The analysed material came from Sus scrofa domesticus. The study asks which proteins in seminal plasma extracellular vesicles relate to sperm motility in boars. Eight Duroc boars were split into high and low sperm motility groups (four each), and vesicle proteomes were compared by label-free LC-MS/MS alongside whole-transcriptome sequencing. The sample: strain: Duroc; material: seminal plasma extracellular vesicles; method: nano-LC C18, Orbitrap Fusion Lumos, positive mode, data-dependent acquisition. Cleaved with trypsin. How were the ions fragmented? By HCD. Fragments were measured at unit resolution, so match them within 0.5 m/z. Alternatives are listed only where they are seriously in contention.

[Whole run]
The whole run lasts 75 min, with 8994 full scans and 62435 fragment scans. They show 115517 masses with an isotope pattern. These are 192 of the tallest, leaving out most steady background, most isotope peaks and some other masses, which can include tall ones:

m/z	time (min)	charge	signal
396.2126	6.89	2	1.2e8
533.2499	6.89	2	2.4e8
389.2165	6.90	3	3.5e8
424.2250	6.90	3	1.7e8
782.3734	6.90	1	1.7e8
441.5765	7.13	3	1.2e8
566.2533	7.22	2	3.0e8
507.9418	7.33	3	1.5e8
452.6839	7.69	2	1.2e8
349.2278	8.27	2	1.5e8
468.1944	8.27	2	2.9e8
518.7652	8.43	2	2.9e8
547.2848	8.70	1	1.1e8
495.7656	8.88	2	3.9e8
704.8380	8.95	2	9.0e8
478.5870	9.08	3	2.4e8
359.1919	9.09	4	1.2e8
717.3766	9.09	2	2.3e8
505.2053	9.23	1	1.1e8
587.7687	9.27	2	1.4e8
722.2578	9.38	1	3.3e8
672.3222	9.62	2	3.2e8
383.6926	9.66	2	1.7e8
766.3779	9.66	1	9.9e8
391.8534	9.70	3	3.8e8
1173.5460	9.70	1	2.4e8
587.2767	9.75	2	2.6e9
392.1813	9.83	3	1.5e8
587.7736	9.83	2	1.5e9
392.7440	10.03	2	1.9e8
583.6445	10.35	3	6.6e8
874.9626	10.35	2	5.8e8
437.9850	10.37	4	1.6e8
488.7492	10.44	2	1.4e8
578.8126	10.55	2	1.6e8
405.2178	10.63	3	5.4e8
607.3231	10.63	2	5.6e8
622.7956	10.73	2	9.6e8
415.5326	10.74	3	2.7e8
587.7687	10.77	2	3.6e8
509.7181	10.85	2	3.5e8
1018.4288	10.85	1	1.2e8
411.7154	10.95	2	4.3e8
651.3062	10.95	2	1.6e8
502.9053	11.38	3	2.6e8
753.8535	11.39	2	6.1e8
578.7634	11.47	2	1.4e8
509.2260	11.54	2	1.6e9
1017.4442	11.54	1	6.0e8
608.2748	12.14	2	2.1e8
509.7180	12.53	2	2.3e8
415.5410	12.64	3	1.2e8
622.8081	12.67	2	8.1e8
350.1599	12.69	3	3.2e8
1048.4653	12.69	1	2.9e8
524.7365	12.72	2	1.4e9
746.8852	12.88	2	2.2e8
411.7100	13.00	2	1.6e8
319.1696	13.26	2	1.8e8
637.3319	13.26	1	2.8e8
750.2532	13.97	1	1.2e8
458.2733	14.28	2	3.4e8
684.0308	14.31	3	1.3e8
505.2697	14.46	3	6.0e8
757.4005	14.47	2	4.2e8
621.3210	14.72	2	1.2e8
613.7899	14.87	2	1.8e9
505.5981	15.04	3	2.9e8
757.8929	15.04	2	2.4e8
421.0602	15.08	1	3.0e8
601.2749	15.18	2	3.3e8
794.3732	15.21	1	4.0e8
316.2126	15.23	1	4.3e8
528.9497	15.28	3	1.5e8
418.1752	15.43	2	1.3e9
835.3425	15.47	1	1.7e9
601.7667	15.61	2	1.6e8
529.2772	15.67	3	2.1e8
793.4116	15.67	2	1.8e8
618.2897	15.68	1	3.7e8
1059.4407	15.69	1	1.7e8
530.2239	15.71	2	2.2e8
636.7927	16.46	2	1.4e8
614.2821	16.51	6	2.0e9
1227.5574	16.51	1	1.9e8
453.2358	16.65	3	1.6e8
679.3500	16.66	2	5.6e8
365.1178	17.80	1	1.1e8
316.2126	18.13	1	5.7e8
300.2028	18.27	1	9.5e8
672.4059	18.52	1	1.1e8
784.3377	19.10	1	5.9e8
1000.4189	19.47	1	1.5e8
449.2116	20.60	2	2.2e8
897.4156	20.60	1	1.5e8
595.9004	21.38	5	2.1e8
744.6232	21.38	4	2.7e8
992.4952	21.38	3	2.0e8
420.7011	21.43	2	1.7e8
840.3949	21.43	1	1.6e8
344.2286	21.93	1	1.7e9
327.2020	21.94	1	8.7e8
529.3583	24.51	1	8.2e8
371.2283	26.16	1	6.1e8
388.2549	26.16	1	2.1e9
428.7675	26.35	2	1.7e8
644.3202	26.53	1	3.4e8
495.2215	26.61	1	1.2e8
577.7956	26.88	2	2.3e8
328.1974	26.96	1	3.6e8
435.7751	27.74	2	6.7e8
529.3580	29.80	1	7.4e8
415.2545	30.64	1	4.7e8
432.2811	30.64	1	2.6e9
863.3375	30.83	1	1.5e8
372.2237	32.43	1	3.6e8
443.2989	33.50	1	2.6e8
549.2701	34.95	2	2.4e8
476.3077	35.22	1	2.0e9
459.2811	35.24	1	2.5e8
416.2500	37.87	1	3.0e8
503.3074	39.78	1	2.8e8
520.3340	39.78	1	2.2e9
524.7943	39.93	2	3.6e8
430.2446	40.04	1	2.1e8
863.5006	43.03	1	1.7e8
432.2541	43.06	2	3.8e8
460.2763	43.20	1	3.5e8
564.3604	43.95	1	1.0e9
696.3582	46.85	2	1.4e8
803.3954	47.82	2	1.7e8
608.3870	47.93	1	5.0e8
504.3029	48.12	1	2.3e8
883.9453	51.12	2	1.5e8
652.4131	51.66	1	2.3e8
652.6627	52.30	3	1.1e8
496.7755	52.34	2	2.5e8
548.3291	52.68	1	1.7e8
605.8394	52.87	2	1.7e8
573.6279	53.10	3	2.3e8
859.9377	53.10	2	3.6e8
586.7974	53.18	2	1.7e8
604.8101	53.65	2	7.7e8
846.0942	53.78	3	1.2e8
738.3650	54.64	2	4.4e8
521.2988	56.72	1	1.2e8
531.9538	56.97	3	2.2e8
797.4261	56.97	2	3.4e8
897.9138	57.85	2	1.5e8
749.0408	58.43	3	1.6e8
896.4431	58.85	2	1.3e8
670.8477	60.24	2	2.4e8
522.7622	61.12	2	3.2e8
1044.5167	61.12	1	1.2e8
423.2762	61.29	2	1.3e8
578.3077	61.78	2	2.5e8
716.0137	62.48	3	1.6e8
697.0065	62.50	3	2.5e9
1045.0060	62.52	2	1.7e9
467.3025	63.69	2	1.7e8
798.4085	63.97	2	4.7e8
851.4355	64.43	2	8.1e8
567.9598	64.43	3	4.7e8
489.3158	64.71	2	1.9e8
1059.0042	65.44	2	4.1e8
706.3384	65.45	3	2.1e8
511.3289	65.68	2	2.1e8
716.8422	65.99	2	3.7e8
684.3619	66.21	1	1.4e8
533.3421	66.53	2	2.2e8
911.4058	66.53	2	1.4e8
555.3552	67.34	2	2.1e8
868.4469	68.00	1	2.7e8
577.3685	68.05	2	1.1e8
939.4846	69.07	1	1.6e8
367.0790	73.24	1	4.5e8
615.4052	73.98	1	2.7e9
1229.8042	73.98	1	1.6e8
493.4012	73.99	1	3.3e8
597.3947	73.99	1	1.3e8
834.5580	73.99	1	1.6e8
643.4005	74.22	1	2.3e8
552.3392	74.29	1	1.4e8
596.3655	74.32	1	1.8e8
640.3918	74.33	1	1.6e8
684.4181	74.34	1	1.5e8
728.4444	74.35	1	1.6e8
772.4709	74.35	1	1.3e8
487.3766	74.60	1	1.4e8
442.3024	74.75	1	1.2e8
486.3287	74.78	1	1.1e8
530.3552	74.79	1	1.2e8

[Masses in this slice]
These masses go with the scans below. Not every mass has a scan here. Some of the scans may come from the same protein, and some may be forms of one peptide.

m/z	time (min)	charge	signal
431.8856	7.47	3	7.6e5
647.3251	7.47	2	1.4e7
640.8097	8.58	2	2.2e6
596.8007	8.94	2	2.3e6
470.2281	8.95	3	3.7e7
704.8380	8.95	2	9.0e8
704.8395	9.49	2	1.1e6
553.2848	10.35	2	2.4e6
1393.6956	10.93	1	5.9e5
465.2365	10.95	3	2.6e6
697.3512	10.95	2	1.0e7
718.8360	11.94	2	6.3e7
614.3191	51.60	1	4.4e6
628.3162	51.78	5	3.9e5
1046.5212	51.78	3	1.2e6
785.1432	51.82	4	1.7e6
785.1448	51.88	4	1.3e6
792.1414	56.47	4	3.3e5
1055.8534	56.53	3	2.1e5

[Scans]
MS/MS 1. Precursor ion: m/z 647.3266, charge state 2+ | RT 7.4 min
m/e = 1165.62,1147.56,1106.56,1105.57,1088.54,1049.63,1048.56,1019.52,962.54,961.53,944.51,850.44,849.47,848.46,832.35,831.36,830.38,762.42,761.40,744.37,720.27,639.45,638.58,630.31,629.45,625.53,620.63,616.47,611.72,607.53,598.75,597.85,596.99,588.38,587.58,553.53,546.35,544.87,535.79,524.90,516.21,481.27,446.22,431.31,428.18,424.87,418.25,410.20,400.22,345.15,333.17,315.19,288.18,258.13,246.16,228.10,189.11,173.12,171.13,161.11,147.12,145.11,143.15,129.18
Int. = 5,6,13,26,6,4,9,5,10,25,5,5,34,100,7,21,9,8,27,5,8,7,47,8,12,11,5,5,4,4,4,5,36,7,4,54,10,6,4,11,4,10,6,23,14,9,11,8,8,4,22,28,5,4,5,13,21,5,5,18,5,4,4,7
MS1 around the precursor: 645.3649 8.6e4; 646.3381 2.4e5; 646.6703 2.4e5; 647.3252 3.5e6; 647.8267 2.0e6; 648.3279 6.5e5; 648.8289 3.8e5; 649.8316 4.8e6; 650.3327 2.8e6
Rank 1: TSGSISNTDRQK
Chance of being right: 0.99
Source protein: Major seminal plasma glycoprotein PSP-II (P35496)
Ion assignments: 129.18 -> y1-H2O | 147.12 -> y1 | 161.11 -> a2 | 171.13 -> b2-H2O | 189.11 -> b2 | 228.10 -> b3-H2O | 246.16 -> b3 | 258.13 -> y2-NH3 | 315.19 -> b4-H2O | 333.17 -> b4 | 418.25 -> a5 | 424.87 -> y7++ | 428.18 -> b5-H2O | 431.31 -> y3 | 446.22 -> b5 | 481.27 -> y8++ | 524.90 -> y9++ | 546.35 -> y4 | 553.53 -> y10++ | 596.99 -> y11++ | 629.45 -> y5-H2O or b7-H2O | 638.58 -> p-H2O++ | 744.37 -> y6-NH3 | 761.40 -> y6 | 762.42 -> y6 isotope | 830.38 -> y7-H2O | 831.36 -> y7-NH3 | 832.35 -> y7-NH3 isotope | 848.46 -> y7 | 849.47 -> y7 isotope | 944.51 -> y8-NH3 | 961.53 -> y8 | 962.54 -> y8 isotope | 1019.52 -> b10 | 1048.56 -> y9 | 1049.63 -> y9 isotope | 1088.54 -> y10-NH3 | 1105.57 -> y10 | 1106.56 -> y10 isotope | 1147.56 -> b11

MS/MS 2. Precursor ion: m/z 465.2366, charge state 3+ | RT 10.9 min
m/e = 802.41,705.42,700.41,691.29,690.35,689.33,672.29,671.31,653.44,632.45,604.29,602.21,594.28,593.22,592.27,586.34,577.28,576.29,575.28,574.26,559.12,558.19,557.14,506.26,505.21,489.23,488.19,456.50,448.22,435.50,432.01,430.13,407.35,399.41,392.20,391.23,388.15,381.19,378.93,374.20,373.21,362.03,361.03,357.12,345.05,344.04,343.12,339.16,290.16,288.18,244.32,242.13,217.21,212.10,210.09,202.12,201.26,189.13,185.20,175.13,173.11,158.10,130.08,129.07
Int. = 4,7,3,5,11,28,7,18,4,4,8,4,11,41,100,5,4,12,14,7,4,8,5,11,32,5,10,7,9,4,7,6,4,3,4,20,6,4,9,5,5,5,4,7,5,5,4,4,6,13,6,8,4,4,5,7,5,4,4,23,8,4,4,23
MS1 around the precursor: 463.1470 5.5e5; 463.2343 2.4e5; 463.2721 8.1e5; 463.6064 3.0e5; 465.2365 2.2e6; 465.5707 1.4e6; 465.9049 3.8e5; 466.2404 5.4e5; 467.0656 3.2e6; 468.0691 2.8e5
Rank 1: IKDTSGSISNTDR
Chance of being right: 0.99
Source protein: Major seminal plasma glycoprotein PSP-II (P35496)
Ion assignments: 158.10 -> y1-NH3 | 175.13 -> y1 | 242.13 -> b2 | 290.16 -> y2 | 339.16 -> b3-H2O | 357.12 -> b3 | 373.21 -> y3-H2O | 374.20 -> y3-NH3 | 391.23 -> y3 | 392.20 -> y3 isotope | 488.19 -> y4-NH3 | 505.21 -> y4 | 506.26 -> y4 isotope | 574.26 -> y5-H2O | 575.28 -> y5-NH3 | 592.27 -> y5 | 593.22 -> y5 isotope | 671.31 -> b7-H2O | 689.33 -> b7 | 690.35 -> b7 isotope | 705.42 -> y6 | 802.41 -> b8

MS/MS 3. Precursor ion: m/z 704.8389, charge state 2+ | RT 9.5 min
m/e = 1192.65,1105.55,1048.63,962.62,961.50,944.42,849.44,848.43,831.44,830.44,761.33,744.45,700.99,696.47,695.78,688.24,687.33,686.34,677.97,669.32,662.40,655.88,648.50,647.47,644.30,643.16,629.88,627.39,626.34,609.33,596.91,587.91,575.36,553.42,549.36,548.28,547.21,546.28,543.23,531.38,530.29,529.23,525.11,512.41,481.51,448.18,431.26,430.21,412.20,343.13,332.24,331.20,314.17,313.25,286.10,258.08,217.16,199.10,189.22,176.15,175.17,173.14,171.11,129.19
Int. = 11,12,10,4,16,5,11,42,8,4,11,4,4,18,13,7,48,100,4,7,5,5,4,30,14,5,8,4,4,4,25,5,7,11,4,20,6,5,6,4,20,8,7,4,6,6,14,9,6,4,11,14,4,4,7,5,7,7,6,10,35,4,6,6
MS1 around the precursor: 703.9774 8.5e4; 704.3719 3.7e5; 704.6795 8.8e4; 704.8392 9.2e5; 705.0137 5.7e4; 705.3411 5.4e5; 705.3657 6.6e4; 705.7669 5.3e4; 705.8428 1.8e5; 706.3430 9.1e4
Relative to scan 1, the neutral mass is about 115.02 Da heavier. The peaks in common include that scan's y4, y6, y7, y8, y9, y10, y10++ and y11++. Moved by the same mass: scan 1's b4 to 448.18 (b5 here).
Rank 1: DTSGSISNTDRQK
Chance of being right: 0.99
Source protein: Major seminal plasma glycoprotein PSP-II (P35496)
Ion assignments: 129.19 -> y1-H2O | 189.22 -> a2 | 199.10 -> b2-H2O | 217.16 -> b2 | 258.08 -> y2-NH3 | 286.10 -> b3-H2O | 343.13 -> b4-H2O | 430.21 -> b5-H2O | 431.26 -> y3 | 448.18 -> b5 | 529.23 -> y4-NH3 | 543.23 -> b6-H2O | 546.28 -> y4 | 553.42 -> y10++ | 596.91 -> y11++ | 647.47 -> y5 or y12++ | 695.78 -> p-H2O++ | 761.33 -> y6 | 830.44 -> y7-H2O | 831.44 -> y7-NH3 | 848.43 -> y7 | 849.44 -> y7 isotope | 944.42 -> y8-NH3 | 961.50 -> y8 | 962.62 -> y8 isotope | 1048.63 -> y9 | 1105.55 -> y10 | 1192.65 -> y11

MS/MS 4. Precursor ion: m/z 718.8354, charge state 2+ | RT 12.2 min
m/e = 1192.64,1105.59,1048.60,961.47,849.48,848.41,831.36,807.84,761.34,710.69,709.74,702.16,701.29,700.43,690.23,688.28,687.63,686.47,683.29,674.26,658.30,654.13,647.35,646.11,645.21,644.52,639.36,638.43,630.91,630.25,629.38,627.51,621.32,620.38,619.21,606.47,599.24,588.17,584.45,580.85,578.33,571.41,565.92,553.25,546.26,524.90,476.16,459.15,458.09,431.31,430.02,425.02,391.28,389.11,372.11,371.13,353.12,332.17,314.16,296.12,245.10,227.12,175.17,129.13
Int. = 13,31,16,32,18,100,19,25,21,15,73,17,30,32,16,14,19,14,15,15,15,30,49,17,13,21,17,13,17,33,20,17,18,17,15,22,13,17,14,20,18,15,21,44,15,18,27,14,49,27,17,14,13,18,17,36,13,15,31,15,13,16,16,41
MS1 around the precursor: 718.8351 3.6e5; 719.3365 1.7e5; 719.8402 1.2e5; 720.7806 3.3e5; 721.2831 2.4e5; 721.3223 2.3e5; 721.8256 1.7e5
Against scan 3, the neutral mass is about 27.99 Da heavier. Shared peaks include that scan's y4, y6, y7, y8, y9, y10, y10++ and y11. Moved by the same mass: scan 3's b2 to 245.10, b5 to 476.16.
Rank 1: (fo)-DTSGSISNTDRQK
Chance of being right: 0.85
Source protein: Major seminal plasma glycoprotein PSP-II (P35496)
Ion assignments: 129.13 -> y1-H2O | 227.12 -> b2-H2O | 245.10 -> b2 | 314.16 -> b3-H2O | 332.17 -> b3 | 371.13 -> b4-H2O | 389.11 -> b4 | 431.31 -> y3 | 458.09 -> b5-H2O | 459.15 -> b5-H2O isotope | 476.16 -> b5 | 524.90 -> y9++ | 546.26 -> y4 | 553.25 -> y10++ | 629.38 -> y5-H2O | 647.35 -> y5 | 658.30 -> b7-H2O | 709.74 -> p-H2O++ | 761.34 -> y6 | 831.36 -> y7-NH3 | 848.41 -> y7 | 849.48 -> y7 isotope | 961.47 -> y8 | 1048.60 -> y9 | 1105.59 -> y10 | 1192.64 -> y11

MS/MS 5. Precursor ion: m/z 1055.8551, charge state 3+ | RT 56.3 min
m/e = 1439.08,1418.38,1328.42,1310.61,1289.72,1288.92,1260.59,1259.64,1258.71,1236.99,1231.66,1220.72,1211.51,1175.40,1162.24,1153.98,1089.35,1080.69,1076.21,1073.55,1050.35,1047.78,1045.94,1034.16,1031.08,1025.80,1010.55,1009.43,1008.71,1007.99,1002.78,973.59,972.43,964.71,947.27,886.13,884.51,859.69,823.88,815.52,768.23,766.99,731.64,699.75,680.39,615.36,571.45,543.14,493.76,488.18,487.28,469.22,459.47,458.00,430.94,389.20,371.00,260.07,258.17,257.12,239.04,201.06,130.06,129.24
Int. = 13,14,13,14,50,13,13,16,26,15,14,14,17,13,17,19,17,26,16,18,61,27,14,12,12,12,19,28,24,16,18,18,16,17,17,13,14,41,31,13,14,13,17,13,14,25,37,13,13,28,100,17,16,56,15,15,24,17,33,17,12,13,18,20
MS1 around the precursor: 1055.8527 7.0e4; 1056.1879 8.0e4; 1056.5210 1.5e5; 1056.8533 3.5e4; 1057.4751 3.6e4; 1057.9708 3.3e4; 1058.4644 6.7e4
Rank 1: (fo)-DTSGSISNTDRQKNLC(cam)TWTILMKPDQK
Chance of being right: 0.65
Competing matches: DTS(fo)GSISNTDRQKNLC(cam)TWTILMKPDQK - 0.10; DT(fo)SGSISNTDRQKNLC(cam)TWTILMKPDQK - 0.05
The peaks do not settle the modification site.
Source protein: Major seminal plasma glycoprotein PSP-II (P35496)
Ion assignments for the first candidate: 257.12 -> y2-H2O | 258.17 -> y2-NH3 | 389.20 -> b4 | 469.22 -> y4-H2O | 487.28 -> y4 | 488.18 -> y4 isotope | 615.36 -> y5 | 766.99 -> b14++ | 823.88 -> b15++ | 859.69 -> y7 | 964.71 -> b25+++ | 972.43 -> y8 | 1002.78 -> y16++ | 1073.55 -> y9 | 1080.69 -> y17++ | 1153.98 -> b20++

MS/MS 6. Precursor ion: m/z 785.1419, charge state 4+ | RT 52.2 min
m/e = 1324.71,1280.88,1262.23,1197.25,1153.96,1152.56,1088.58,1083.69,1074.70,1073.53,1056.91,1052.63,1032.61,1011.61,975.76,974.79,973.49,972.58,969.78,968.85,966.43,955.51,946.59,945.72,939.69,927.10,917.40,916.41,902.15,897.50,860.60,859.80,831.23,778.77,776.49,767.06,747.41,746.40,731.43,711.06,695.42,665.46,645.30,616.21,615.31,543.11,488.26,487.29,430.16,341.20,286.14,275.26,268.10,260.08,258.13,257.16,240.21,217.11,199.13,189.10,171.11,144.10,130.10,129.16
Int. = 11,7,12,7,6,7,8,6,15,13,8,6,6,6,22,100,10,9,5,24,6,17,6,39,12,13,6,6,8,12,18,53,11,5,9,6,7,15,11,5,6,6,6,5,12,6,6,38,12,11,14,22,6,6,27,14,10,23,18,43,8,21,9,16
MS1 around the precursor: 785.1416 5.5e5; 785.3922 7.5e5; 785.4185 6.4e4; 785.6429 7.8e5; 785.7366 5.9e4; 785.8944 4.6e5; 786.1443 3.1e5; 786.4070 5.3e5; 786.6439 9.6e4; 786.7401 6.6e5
Rank 1: DTSGSISNTDRQKNLC(cam)TWTILMKPDQK
Chance of being right: 0.99
Source protein: Major seminal plasma glycoprotein PSP-II (P35496)
Ion assignments: 129.16 -> y1-H2O | 189.10 -> a2 | 199.13 -> b2-H2O | 217.11 -> b2 | 257.16 -> y2-H2O | 258.13 -> y2-NH3 | 275.26 -> y2 | 286.14 -> b3-H2O | 430.16 -> b5-H2O or y7++ | 487.29 -> y4 | 488.26 -> y4 isotope | 615.31 -> y5 | 616.21 -> y5 isotope | 746.40 -> y6 | 747.41 -> y6 isotope | 859.80 -> y21+++ or y7 | 897.50 -> y22+++ | 945.72 -> y24+++ | 955.51 -> y8-NH3 or b25+++ | 972.58 -> y8 | 974.79 -> y25+++ | 1073.53 -> y9 | 1074.70 -> b19-H2O++ | 1083.69 -> b19++ | 1262.23 -> b22++

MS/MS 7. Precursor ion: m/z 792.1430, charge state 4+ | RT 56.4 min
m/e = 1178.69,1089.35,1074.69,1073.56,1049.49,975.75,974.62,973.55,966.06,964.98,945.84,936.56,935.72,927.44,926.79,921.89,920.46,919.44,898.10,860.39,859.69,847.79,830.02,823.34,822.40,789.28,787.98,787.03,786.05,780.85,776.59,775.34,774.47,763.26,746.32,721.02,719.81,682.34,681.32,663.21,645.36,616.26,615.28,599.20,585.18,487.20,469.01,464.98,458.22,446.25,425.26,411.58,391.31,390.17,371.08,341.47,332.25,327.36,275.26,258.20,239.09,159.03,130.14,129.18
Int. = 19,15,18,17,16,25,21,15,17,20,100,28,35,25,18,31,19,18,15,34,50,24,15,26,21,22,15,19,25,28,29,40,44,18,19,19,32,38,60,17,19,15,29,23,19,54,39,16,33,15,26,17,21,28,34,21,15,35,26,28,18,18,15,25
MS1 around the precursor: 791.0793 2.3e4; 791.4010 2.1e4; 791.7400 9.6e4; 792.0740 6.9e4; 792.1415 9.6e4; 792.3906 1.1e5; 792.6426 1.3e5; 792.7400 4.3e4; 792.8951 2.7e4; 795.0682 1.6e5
Compared with scan 6, this peptide measures about 28.00 Da heavier. Recurring here: that scan's y2, y4, y5, y6, y9, y24+++ and y25+++.
Rank 1: (fo)-DTSGSISNTDRQKNLC(cam)TWTILMKPDQK
Chance of being right: 0.65
Competing matches: DTS(fo)GSISNTDRQKNLC(cam)TWTILMKPDQK - 0.10; DT(fo)SGSISNTDRQKNLC(cam)TWTILMKPDQK - 0.05
The peaks do not settle the modification site.
Source protein: Major seminal plasma glycoprotein PSP-II (P35496), if the peptide is right
Ion assignments for the first candidate: 159.03 -> immonium W | 275.26 -> y2 | 371.08 -> b4-H2O | 390.17 -> y3 | 458.22 -> b5-H2O | 487.20 -> y4 | 615.28 -> y5 | 616.26 -> y5 isotope | 681.32 -> y11++ | 746.32 -> y6 | 823.34 -> b15++ | 859.69 -> y21+++ or y7 | 945.84 -> y24+++ | 974.62 -> y25+++ | 1073.56 -> y9

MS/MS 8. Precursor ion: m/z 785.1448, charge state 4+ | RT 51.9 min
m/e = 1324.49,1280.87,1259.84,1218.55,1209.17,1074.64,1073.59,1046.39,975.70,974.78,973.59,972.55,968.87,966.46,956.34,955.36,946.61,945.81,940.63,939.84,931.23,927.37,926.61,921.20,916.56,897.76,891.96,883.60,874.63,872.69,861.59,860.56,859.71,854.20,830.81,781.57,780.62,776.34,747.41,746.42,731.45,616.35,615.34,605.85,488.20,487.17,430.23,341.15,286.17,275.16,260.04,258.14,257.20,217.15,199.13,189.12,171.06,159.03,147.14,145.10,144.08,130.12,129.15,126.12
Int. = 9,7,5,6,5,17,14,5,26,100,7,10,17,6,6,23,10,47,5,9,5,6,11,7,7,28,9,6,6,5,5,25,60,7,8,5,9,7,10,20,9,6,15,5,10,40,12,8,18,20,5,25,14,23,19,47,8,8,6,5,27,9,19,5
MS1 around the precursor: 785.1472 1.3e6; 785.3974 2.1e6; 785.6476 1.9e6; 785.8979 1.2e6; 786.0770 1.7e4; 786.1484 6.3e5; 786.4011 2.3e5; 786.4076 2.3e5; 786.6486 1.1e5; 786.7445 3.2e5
The same precursor as scan 6 and at about the same time. Recurring here: that scan's y4, y5, y6, y8, y9, y22+++, y24+++ and y25+++.
Rank 1: DTSGSISNTDRQKNLC(cam)TWTILMKPDQK
Chance of being right: 0.99
Source protein: Major seminal plasma glycoprotein PSP-II (P35496)
Ion assignments: 129.15 -> y1-H2O or y2-H2O++ | 147.14 -> y1 | 159.03 -> immonium W | 189.12 -> a2 | 199.13 -> b2-H2O | 217.15 -> b2 | 257.20 -> y2-H2O | 258.14 -> y2-NH3 | 275.16 -> y2 | 286.17 -> b3-H2O | 430.23 -> y7++ or b5-H2O | 487.17 -> y4 | 488.20 -> y4 isotope | 615.34 -> y5 | 616.35 -> y5 isotope | 746.42 -> y6 | 747.41 -> y6 isotope | 780.62 -> p-H2O++++ | 830.81 -> y20+++ | 859.71 -> y21+++ or y7 | 874.63 -> y14++ | 897.76 -> y22+++ | 926.61 -> y23+++ | 945.81 -> y24+++ | 955.36 -> b25+++ | 972.55 -> y8 | 973.59 -> y8 isotope | 974.78 -> y25+++ | 1073.59 -> y9 | 1074.64 -> b19-H2O++

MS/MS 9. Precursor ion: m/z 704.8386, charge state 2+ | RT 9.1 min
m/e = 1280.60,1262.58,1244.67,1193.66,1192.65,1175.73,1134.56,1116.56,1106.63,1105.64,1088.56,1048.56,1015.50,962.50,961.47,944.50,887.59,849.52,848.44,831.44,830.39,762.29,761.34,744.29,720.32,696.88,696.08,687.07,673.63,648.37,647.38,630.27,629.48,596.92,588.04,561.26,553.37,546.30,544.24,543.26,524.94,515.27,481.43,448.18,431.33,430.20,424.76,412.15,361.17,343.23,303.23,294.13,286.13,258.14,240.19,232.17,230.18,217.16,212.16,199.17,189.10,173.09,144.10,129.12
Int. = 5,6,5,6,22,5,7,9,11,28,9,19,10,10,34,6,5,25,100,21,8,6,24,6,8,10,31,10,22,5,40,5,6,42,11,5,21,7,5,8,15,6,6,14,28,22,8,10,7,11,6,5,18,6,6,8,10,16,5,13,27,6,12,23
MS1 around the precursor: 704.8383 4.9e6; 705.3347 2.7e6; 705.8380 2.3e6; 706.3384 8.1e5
Same precursor as scan 3 and at about the same time. Recurring here: that scan's y6, y7, y8, y9, y10, y10++, y11 and y11++.
Rank 1: DTSGSISNTDRQK
Chance of being right: 0.99
Source protein: Major seminal plasma glycoprotein PSP-II (P35496)
Ion assignments: 129.12 -> y1-H2O | 189.10 -> a2 | 199.17 -> b2-H2O | 217.16 -> b2 | 258.14 -> y2-NH3 | 286.13 -> b3-H2O | 343.23 -> b4-H2O | 361.17 -> b4 | 424.76 -> y7++ | 430.20 -> b5-H2O | 431.33 -> y3 | 448.18 -> b5 | 481.43 -> y8++ | 524.94 -> y9++ | 543.26 -> b6-H2O | 546.30 -> y4 | 553.37 -> y10++ | 561.26 -> b6 | 588.04 -> y11-H2O++ | 596.92 -> y11++ | 629.48 -> y5-H2O | 647.38 -> y5 | 696.08 -> p-H2O++ | 761.34 -> y6 | 830.39 -> y7-H2O | 831.44 -> y7-NH3 | 848.44 -> y7 | 849.52 -> y7 isotope | 944.50 -> y8-NH3 | 961.47 -> y8 | 962.50 -> y8 isotope | 1048.56 -> y9 | 1088.56 -> y10-NH3 | 1105.64 -> y10 | 1106.63 -> y10 isotope | 1116.56 -> b11-H2O | 1134.56 -> b11 | 1175.73 -> y11-NH3 | 1192.65 -> y11 | 1193.66 -> y11 isotope | 1244.67 -> b12-H2O | 1262.58 -> b12

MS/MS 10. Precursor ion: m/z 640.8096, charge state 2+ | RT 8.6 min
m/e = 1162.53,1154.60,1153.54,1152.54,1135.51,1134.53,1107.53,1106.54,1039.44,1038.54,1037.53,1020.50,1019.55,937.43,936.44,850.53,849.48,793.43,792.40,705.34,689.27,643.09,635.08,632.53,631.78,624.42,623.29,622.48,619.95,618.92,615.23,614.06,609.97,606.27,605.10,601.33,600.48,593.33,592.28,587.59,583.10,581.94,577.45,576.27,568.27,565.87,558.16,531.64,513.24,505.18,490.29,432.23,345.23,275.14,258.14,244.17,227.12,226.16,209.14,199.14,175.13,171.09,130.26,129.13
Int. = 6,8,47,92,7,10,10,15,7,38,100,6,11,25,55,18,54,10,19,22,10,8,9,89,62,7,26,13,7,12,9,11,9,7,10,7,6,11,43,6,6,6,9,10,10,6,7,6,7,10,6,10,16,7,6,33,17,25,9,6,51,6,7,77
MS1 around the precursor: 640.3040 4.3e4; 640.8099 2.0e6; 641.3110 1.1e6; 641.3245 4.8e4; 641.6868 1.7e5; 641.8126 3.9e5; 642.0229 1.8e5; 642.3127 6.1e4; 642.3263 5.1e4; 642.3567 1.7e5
Against scan 2, the neutral mass is about 113.08 Da lighter. Shared peaks include that scan's y1, y4, y5 and y6. Shifted by that mass: scan 2's b3 to 244.17 (b2 here), b7 to 576.27 (b6 here), b8 to 689.27 (b7 here).
Rank 1: KDTSGSISNTDR
Chance of being right: 0.99
Source protein: Major seminal plasma glycoprotein PSP-II (P35496)
Ion assignments: 175.13 -> y1 | 226.16 -> b2-H2O | 244.17 -> b2 | 345.23 -> b3 | 432.23 -> b4 | 505.18 -> y4 | 558.16 -> b6-H2O | 576.27 -> b6 | 592.28 -> y5 | 593.33 -> y5 isotope | 631.78 -> p-H2O++ | 689.27 -> b7 | 705.34 -> y6 | 792.40 -> y7 | 793.43 -> y7 isotope | 849.48 -> y8 | 850.53 -> y8 isotope | 936.44 -> y9 | 937.43 -> y9 isotope | 1019.55 -> y10-H2O | 1037.53 -> y10 | 1038.54 -> y10 isotope | 1106.54 -> b11 | 1107.53 -> b11 isotope | 1134.53 -> y11-H2O | 1152.54 -> y11 | 1153.54 -> y11 isotope

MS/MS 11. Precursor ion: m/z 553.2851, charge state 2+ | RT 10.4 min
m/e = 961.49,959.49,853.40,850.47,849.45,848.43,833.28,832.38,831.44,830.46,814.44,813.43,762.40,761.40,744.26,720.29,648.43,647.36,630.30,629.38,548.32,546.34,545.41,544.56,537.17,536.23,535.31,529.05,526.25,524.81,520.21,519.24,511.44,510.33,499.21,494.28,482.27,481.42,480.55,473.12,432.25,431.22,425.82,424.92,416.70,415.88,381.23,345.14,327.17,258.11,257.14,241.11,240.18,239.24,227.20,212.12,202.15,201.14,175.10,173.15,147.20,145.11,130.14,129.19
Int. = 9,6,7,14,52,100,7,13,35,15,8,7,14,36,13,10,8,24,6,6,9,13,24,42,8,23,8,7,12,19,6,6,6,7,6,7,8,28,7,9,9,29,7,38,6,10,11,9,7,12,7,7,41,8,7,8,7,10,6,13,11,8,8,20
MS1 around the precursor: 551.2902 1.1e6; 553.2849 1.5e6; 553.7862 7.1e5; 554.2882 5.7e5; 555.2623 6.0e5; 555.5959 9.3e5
Relative to scan 1, this peptide measures about 188.08 Da lighter. Shared peaks include that scan's y3, y4, y6, y7, y7++, y8, y8++ and y9++. Moved by the same mass: that scan's b4 to 145.11 (b2 here), b5 to 258.11 (b3 here), b10 to 831.44 (b8 here), b11 to 959.49 (b9 here).
Rank 1: GSISNTDRQK
Chance of being right: 0.99
Source protein: Major seminal plasma glycoprotein PSP-II (P35496)
Ion assignments: 145.11 -> b2 | 147.20 -> y1 | 240.18 -> b3-H2O | 257.14 -> y2-H2O | 258.11 -> b3 | 327.17 -> b4-H2O | 345.14 -> b4 | 381.23 -> y6++ | 424.92 -> y7++ | 431.22 -> y3 | 432.25 -> y3 isotope | 481.42 -> y8++ | 524.81 -> y9++ | 544.56 -> p-H2O++ | 546.34 -> y4 | 629.38 -> y5-H2O | 630.30 -> y5-NH3 | 647.36 -> y5 | 648.43 -> y5 isotope | 761.40 -> y6 | 762.40 -> y6 isotope | 813.43 -> b8-H2O | 814.44 -> b8-NH3 | 830.46 -> y7-H2O | 831.44 -> b8 | 832.38 -> b8 isotope | 848.43 -> y7 | 849.45 -> y7 isotope | 959.49 -> b9 | 961.49 -> y8

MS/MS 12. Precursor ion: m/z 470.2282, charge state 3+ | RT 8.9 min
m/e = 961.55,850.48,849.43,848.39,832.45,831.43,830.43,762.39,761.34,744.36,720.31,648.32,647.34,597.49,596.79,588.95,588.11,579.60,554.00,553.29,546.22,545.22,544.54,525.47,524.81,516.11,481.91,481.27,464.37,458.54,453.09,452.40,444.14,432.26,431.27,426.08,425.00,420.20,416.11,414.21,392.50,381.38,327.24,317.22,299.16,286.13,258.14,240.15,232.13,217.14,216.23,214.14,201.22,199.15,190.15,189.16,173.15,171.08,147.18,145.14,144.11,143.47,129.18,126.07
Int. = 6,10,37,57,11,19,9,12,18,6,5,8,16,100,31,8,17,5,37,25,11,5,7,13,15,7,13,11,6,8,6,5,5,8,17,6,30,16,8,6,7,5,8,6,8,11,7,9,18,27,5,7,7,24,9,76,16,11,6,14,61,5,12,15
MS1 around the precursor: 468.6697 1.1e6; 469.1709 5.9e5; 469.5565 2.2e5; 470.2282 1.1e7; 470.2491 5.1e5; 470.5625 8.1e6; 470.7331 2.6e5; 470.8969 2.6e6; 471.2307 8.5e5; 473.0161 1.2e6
The same neutral mass as scan 9, in a different charge state and at about the same time. The peaks in common include scan 9's y6, y7, y7++, y8, y8++, y9++, y10++ and y11++.
Rank 1: DTSGSISNTDRQK
Chance of being right: 0.99
Source protein: Major seminal plasma glycoprotein PSP-II (P35496)
Ion assignments: 147.18 -> y1 | 189.16 -> a2 | 199.15 -> b2-H2O | 216.23 -> y3++ | 217.14 -> b2 | 258.14 -> y2-NH3 | 286.13 -> b3-H2O | 381.38 -> y6++ | 414.21 -> y3-NH3 | 420.20 -> a5 | 425.00 -> y7++ | 431.27 -> y3 | 481.27 -> y8++ | 524.81 -> y9++ | 546.22 -> y4 | 553.29 -> y10++ | 596.79 -> y11++ | 647.34 -> y5 | 761.34 -> y6 | 830.43 -> y7-H2O | 831.43 -> y7-NH3 | 832.45 -> y7-NH3 isotope | 848.39 -> y7 | 849.43 -> y7 isotope | 961.55 -> y8

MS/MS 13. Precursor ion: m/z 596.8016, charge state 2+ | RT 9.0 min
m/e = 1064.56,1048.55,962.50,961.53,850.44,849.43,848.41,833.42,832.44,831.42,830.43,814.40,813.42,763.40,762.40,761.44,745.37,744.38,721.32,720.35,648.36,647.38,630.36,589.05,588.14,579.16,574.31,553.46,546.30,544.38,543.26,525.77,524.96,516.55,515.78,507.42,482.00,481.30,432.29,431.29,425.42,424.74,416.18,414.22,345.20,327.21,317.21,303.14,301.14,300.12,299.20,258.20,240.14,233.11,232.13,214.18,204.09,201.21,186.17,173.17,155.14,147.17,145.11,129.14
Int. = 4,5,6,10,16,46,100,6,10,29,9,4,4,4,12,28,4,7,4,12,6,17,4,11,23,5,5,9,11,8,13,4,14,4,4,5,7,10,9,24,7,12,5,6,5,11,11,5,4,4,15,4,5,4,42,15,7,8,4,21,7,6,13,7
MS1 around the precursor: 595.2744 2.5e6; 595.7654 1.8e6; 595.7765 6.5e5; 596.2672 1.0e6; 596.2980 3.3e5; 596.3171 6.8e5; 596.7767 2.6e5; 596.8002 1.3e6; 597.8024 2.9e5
Against scan 11, the neutral mass is about 87.03 Da heavier. Recurring here: scan 11's y1, y3, y6, y7, y7++, y8, y8++ and y9++. Moved by the same mass: that scan's b2 to 232.13 (b3 here), b3 to 345.20 (b4 here).
Rank 1: SGSISNTDRQK
Chance of being right: 0.99
Source protein: Major seminal plasma glycoprotein PSP-II (P35496)
Ion assignments: 129.14 -> y1-H2O | 145.11 -> b2 | 147.17 -> y1 | 204.09 -> a3 | 214.18 -> b3-H2O | 232.13 -> b3 | 258.20 -> y2-NH3 | 317.21 -> a4 | 327.21 -> b4-H2O | 345.20 -> b4 | 424.74 -> y7++ | 431.29 -> y3 | 481.30 -> y8++ | 524.96 -> y9++ | 546.30 -> y4 or b6 | 553.46 -> y10++ | 588.14 -> p-H2O++ | 647.38 -> y5 or b7 | 761.44 -> y6 | 762.40 -> b8 | 763.40 -> b8 isotope | 830.43 -> y7-H2O | 831.42 -> y7-NH3 | 832.44 -> y7-NH3 isotope | 848.41 -> y7 | 849.43 -> y7 isotope | 961.53 -> y8 | 962.50 -> y8 isotope | 1048.55 -> y9

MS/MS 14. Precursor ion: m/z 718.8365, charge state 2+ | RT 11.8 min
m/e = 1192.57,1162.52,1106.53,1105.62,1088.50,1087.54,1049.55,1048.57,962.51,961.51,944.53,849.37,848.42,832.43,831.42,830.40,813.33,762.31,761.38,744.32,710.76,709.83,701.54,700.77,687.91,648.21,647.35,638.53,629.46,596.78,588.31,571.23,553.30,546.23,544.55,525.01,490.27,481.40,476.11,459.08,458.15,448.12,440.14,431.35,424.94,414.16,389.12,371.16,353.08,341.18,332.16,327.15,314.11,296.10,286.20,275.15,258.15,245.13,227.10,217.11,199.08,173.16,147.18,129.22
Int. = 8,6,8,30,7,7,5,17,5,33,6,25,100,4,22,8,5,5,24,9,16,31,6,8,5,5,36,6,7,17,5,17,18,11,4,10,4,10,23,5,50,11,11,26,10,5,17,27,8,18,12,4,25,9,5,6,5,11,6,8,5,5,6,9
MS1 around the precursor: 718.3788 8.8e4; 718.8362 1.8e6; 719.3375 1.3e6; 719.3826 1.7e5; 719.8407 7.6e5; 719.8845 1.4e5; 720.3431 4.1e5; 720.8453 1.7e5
Same precursor as scan 4 and at about the same time. Shared peaks include scan 4's y6, y7, y8, y9, y9++, y10, y10++ and y11.
Rank 1: (fo)-DTSGSISNTDRQK
Chance of being right: 0.90
Source protein: Major seminal plasma glycoprotein PSP-II (P35496)
Ion assignments: 147.18 -> y1 | 217.11 -> a2 | 227.10 -> b2-H2O | 245.13 -> b2 | 258.15 -> y2-NH3 | 275.15 -> y2 | 314.11 -> b3-H2O | 332.16 -> b3 | 371.16 -> b4-H2O | 389.12 -> b4 | 414.16 -> y3-NH3 | 424.94 -> y7++ | 431.35 -> y3 | 448.12 -> a5 | 458.15 -> b5-H2O | 459.08 -> b5-H2O isotope | 476.11 -> b5 | 481.40 -> y8++ | 525.01 -> y9++ | 546.23 -> y4 | 553.30 -> y10++ | 571.23 -> b6-H2O | 596.78 -> y11++ | 629.46 -> y5-H2O | 647.35 -> y5 | 648.21 -> y5 isotope | 709.83 -> p-H2O++ | 744.32 -> y6-NH3 | 761.38 -> y6 | 830.40 -> y7-H2O | 831.42 -> y7-NH3 | 832.43 -> y7-NH3 isotope | 848.42 -> y7 | 849.37 -> y7 isotope | 944.53 -> y8-NH3 | 961.51 -> y8 | 962.51 -> y8 isotope | 1048.57 -> y9 | 1049.55 -> y9 isotope | 1087.54 -> y10-H2O | 1088.50 -> y10-NH3 | 1105.62 -> y10 | 1106.53 -> y10 isotope | 1162.52 -> b11 | 1192.57 -> y11

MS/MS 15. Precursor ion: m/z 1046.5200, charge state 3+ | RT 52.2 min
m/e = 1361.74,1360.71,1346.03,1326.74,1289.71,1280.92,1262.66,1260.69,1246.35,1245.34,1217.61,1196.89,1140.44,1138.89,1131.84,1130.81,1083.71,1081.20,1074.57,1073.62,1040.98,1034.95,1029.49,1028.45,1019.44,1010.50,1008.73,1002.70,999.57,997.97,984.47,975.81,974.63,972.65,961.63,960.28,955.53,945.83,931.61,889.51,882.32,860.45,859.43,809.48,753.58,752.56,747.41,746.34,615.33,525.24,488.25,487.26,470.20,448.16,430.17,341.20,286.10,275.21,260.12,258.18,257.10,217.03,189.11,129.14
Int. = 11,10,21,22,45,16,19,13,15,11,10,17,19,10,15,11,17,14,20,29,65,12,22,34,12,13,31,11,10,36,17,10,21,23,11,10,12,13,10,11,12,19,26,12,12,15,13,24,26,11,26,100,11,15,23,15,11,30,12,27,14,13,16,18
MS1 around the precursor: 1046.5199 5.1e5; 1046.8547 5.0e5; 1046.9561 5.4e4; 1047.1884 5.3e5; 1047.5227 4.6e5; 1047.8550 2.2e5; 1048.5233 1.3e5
The same neutral mass as scan 6, at another charge and at about the same time. Recurring here: scan 6's b19++, y2, y4, y5, y6, y8, y9 and y24+++.
Rank 1: DTSGSISNTDRQKNLC(cam)TWTILMKPDQK
Chance of being right: 0.99
Source protein: Major seminal plasma glycoprotein PSP-II (P35496)
Ion assignments: 129.14 -> y1-H2O | 189.11 -> a2 | 217.03 -> b2 | 258.18 -> y2-NH3 | 275.21 -> y2 | 286.10 -> b3-H2O | 430.17 -> b5-H2O or y7++ | 448.16 -> b5 | 470.20 -> y4-NH3 | 487.26 -> y4 | 488.25 -> y4 isotope | 615.33 -> y5 | 746.34 -> y6 | 747.41 -> y6 isotope | 809.48 -> b15++ | 859.43 -> y7 | 860.45 -> y7 isotope | 889.51 -> b16++ | 945.83 -> y24+++ | 955.53 -> y8-NH3 or b25+++ | 972.65 -> y8 | 997.97 -> b26+++ | 1002.70 -> y16++ | 1073.62 -> y9 | 1074.57 -> y9 isotope | 1083.71 -> b19++ | 1196.89 -> b21++ | 1346.03 -> y22++ | 1360.71 -> y11

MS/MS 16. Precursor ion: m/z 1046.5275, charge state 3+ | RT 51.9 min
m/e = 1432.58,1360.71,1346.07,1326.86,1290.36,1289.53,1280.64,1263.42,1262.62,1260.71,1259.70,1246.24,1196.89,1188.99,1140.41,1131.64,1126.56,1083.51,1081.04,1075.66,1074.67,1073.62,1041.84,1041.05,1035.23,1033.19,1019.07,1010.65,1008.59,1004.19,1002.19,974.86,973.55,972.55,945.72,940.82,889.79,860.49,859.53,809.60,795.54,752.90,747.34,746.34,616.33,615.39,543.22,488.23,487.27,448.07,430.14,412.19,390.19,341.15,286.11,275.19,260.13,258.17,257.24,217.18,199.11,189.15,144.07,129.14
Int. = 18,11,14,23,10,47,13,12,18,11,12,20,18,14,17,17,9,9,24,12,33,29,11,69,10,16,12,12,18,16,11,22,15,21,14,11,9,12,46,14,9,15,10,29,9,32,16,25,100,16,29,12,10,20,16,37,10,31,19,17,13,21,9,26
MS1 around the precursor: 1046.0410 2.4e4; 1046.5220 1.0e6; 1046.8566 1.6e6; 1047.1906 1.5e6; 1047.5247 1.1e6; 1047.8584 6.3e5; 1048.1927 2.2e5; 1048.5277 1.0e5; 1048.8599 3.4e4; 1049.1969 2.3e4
Same neutral mass as scan 8, in a different charge state and at about the same time. Recurring here: scan 8's b2, y2, y4, y5, y6, y8, y9 and y24+++.
Rank 1: DTSGSISNTDRQKNLC(cam)TWTILMKPDQK
Chance of being right: 0.90
Source protein: Major seminal plasma glycoprotein PSP-II (P35496)
Ion assignments: 129.14 -> y1-H2O | 189.15 -> a2 | 199.11 -> b2-H2O | 217.18 -> b2 | 257.24 -> y2-H2O | 258.17 -> y2-NH3 | 275.19 -> y2 | 286.11 -> b3-H2O | 390.19 -> y3 | 430.14 -> b5-H2O | 448.07 -> b5 | 487.27 -> y4 | 488.23 -> y4 isotope | 543.22 -> b6-H2O | 615.39 -> y5 | 616.33 -> y5 isotope | 746.34 -> y6 | 747.34 -> y6 isotope | 752.90 -> b14++ | 809.60 -> b15++ | 859.53 -> y7 | 860.49 -> y7 isotope | 945.72 -> y24+++ | 972.55 -> y8 | 973.55 -> y8 isotope | 1033.19 -> b18++ | 1073.62 -> y9 | 1074.67 -> b19-H2O++ | 1081.04 -> y17++ | 1083.51 -> b19++ | 1188.99 -> y19++ | 1196.89 -> b21++ | 1259.70 -> y10 | 1260.71 -> y10 isotope | 1262.62 -> b12 | 1289.53 -> y21++ | 1346.07 -> y22++ | 1360.71 -> y11

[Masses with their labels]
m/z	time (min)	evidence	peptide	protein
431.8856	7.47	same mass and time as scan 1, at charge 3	TSGSISNTDRQK	Major seminal plasma glycoprotein PSP-II (P35496)
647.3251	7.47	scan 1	TSGSISNTDRQK	Major seminal plasma glycoprotein PSP-II (P35496)
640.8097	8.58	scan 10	KDTSGSISNTDR	Major seminal plasma glycoprotein PSP-II (P35496)
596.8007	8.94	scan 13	SGSISNTDRQK	Major seminal plasma glycoprotein PSP-II (P35496)
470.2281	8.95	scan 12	DTSGSISNTDRQK	Major seminal plasma glycoprotein PSP-II (P35496)
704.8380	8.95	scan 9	DTSGSISNTDRQK	Major seminal plasma glycoprotein PSP-II (P35496)
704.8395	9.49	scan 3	DTSGSISNTDRQK	Major seminal plasma glycoprotein PSP-II (P35496)
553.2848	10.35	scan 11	GSISNTDRQK	Major seminal plasma glycoprotein PSP-II (P35496)
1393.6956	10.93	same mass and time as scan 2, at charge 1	IKDTSGSISNTDR	Major seminal plasma glycoprotein PSP-II (P35496)
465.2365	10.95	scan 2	IKDTSGSISNTDR	Major seminal plasma glycoprotein PSP-II (P35496)
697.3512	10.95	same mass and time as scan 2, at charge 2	IKDTSGSISNTDR	Major seminal plasma glycoprotein PSP-II (P35496)
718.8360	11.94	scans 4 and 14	(fo)-DTSGSISNTDRQK	Major seminal plasma glycoprotein PSP-II (P35496)
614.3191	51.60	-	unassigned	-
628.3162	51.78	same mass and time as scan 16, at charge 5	DTSGSISNTDRQKNLC(cam)TWTILMKPDQK	Major seminal plasma glycoprotein PSP-II (P35496)
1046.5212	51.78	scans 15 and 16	DTSGSISNTDRQKNLC(cam)TWTILMKPDQK	Major seminal plasma glycoprotein PSP-II (P35496)
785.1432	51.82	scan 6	DTSGSISNTDRQKNLC(cam)TWTILMKPDQK	Major seminal plasma glycoprotein PSP-II (P35496)
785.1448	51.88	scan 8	DTSGSISNTDRQKNLC(cam)TWTILMKPDQK	Major seminal plasma glycoprotein PSP-II (P35496)
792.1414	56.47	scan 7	(fo)-DTSGSISNTDRQKNLC(cam)TWTILMKPDQK (uncertain)	Major seminal plasma glycoprotein PSP-II (P35496), if the peptide is right
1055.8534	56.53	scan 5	(fo)-DTSGSISNTDRQKNLC(cam)TWTILMKPDQK (site uncertain)	Major seminal plasma glycoprotein PSP-II (P35496)

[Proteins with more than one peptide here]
- Scans 1, 2, 3, 4, 5, 6, 8, 9, 10, 11, 12, 13, 14, 15 and 16: 7 peptides of Major seminal plasma glycoprotein PSP-II (P35496). These scans cover residues 34-62 of its 137 residues. Scan 7 may belong here too.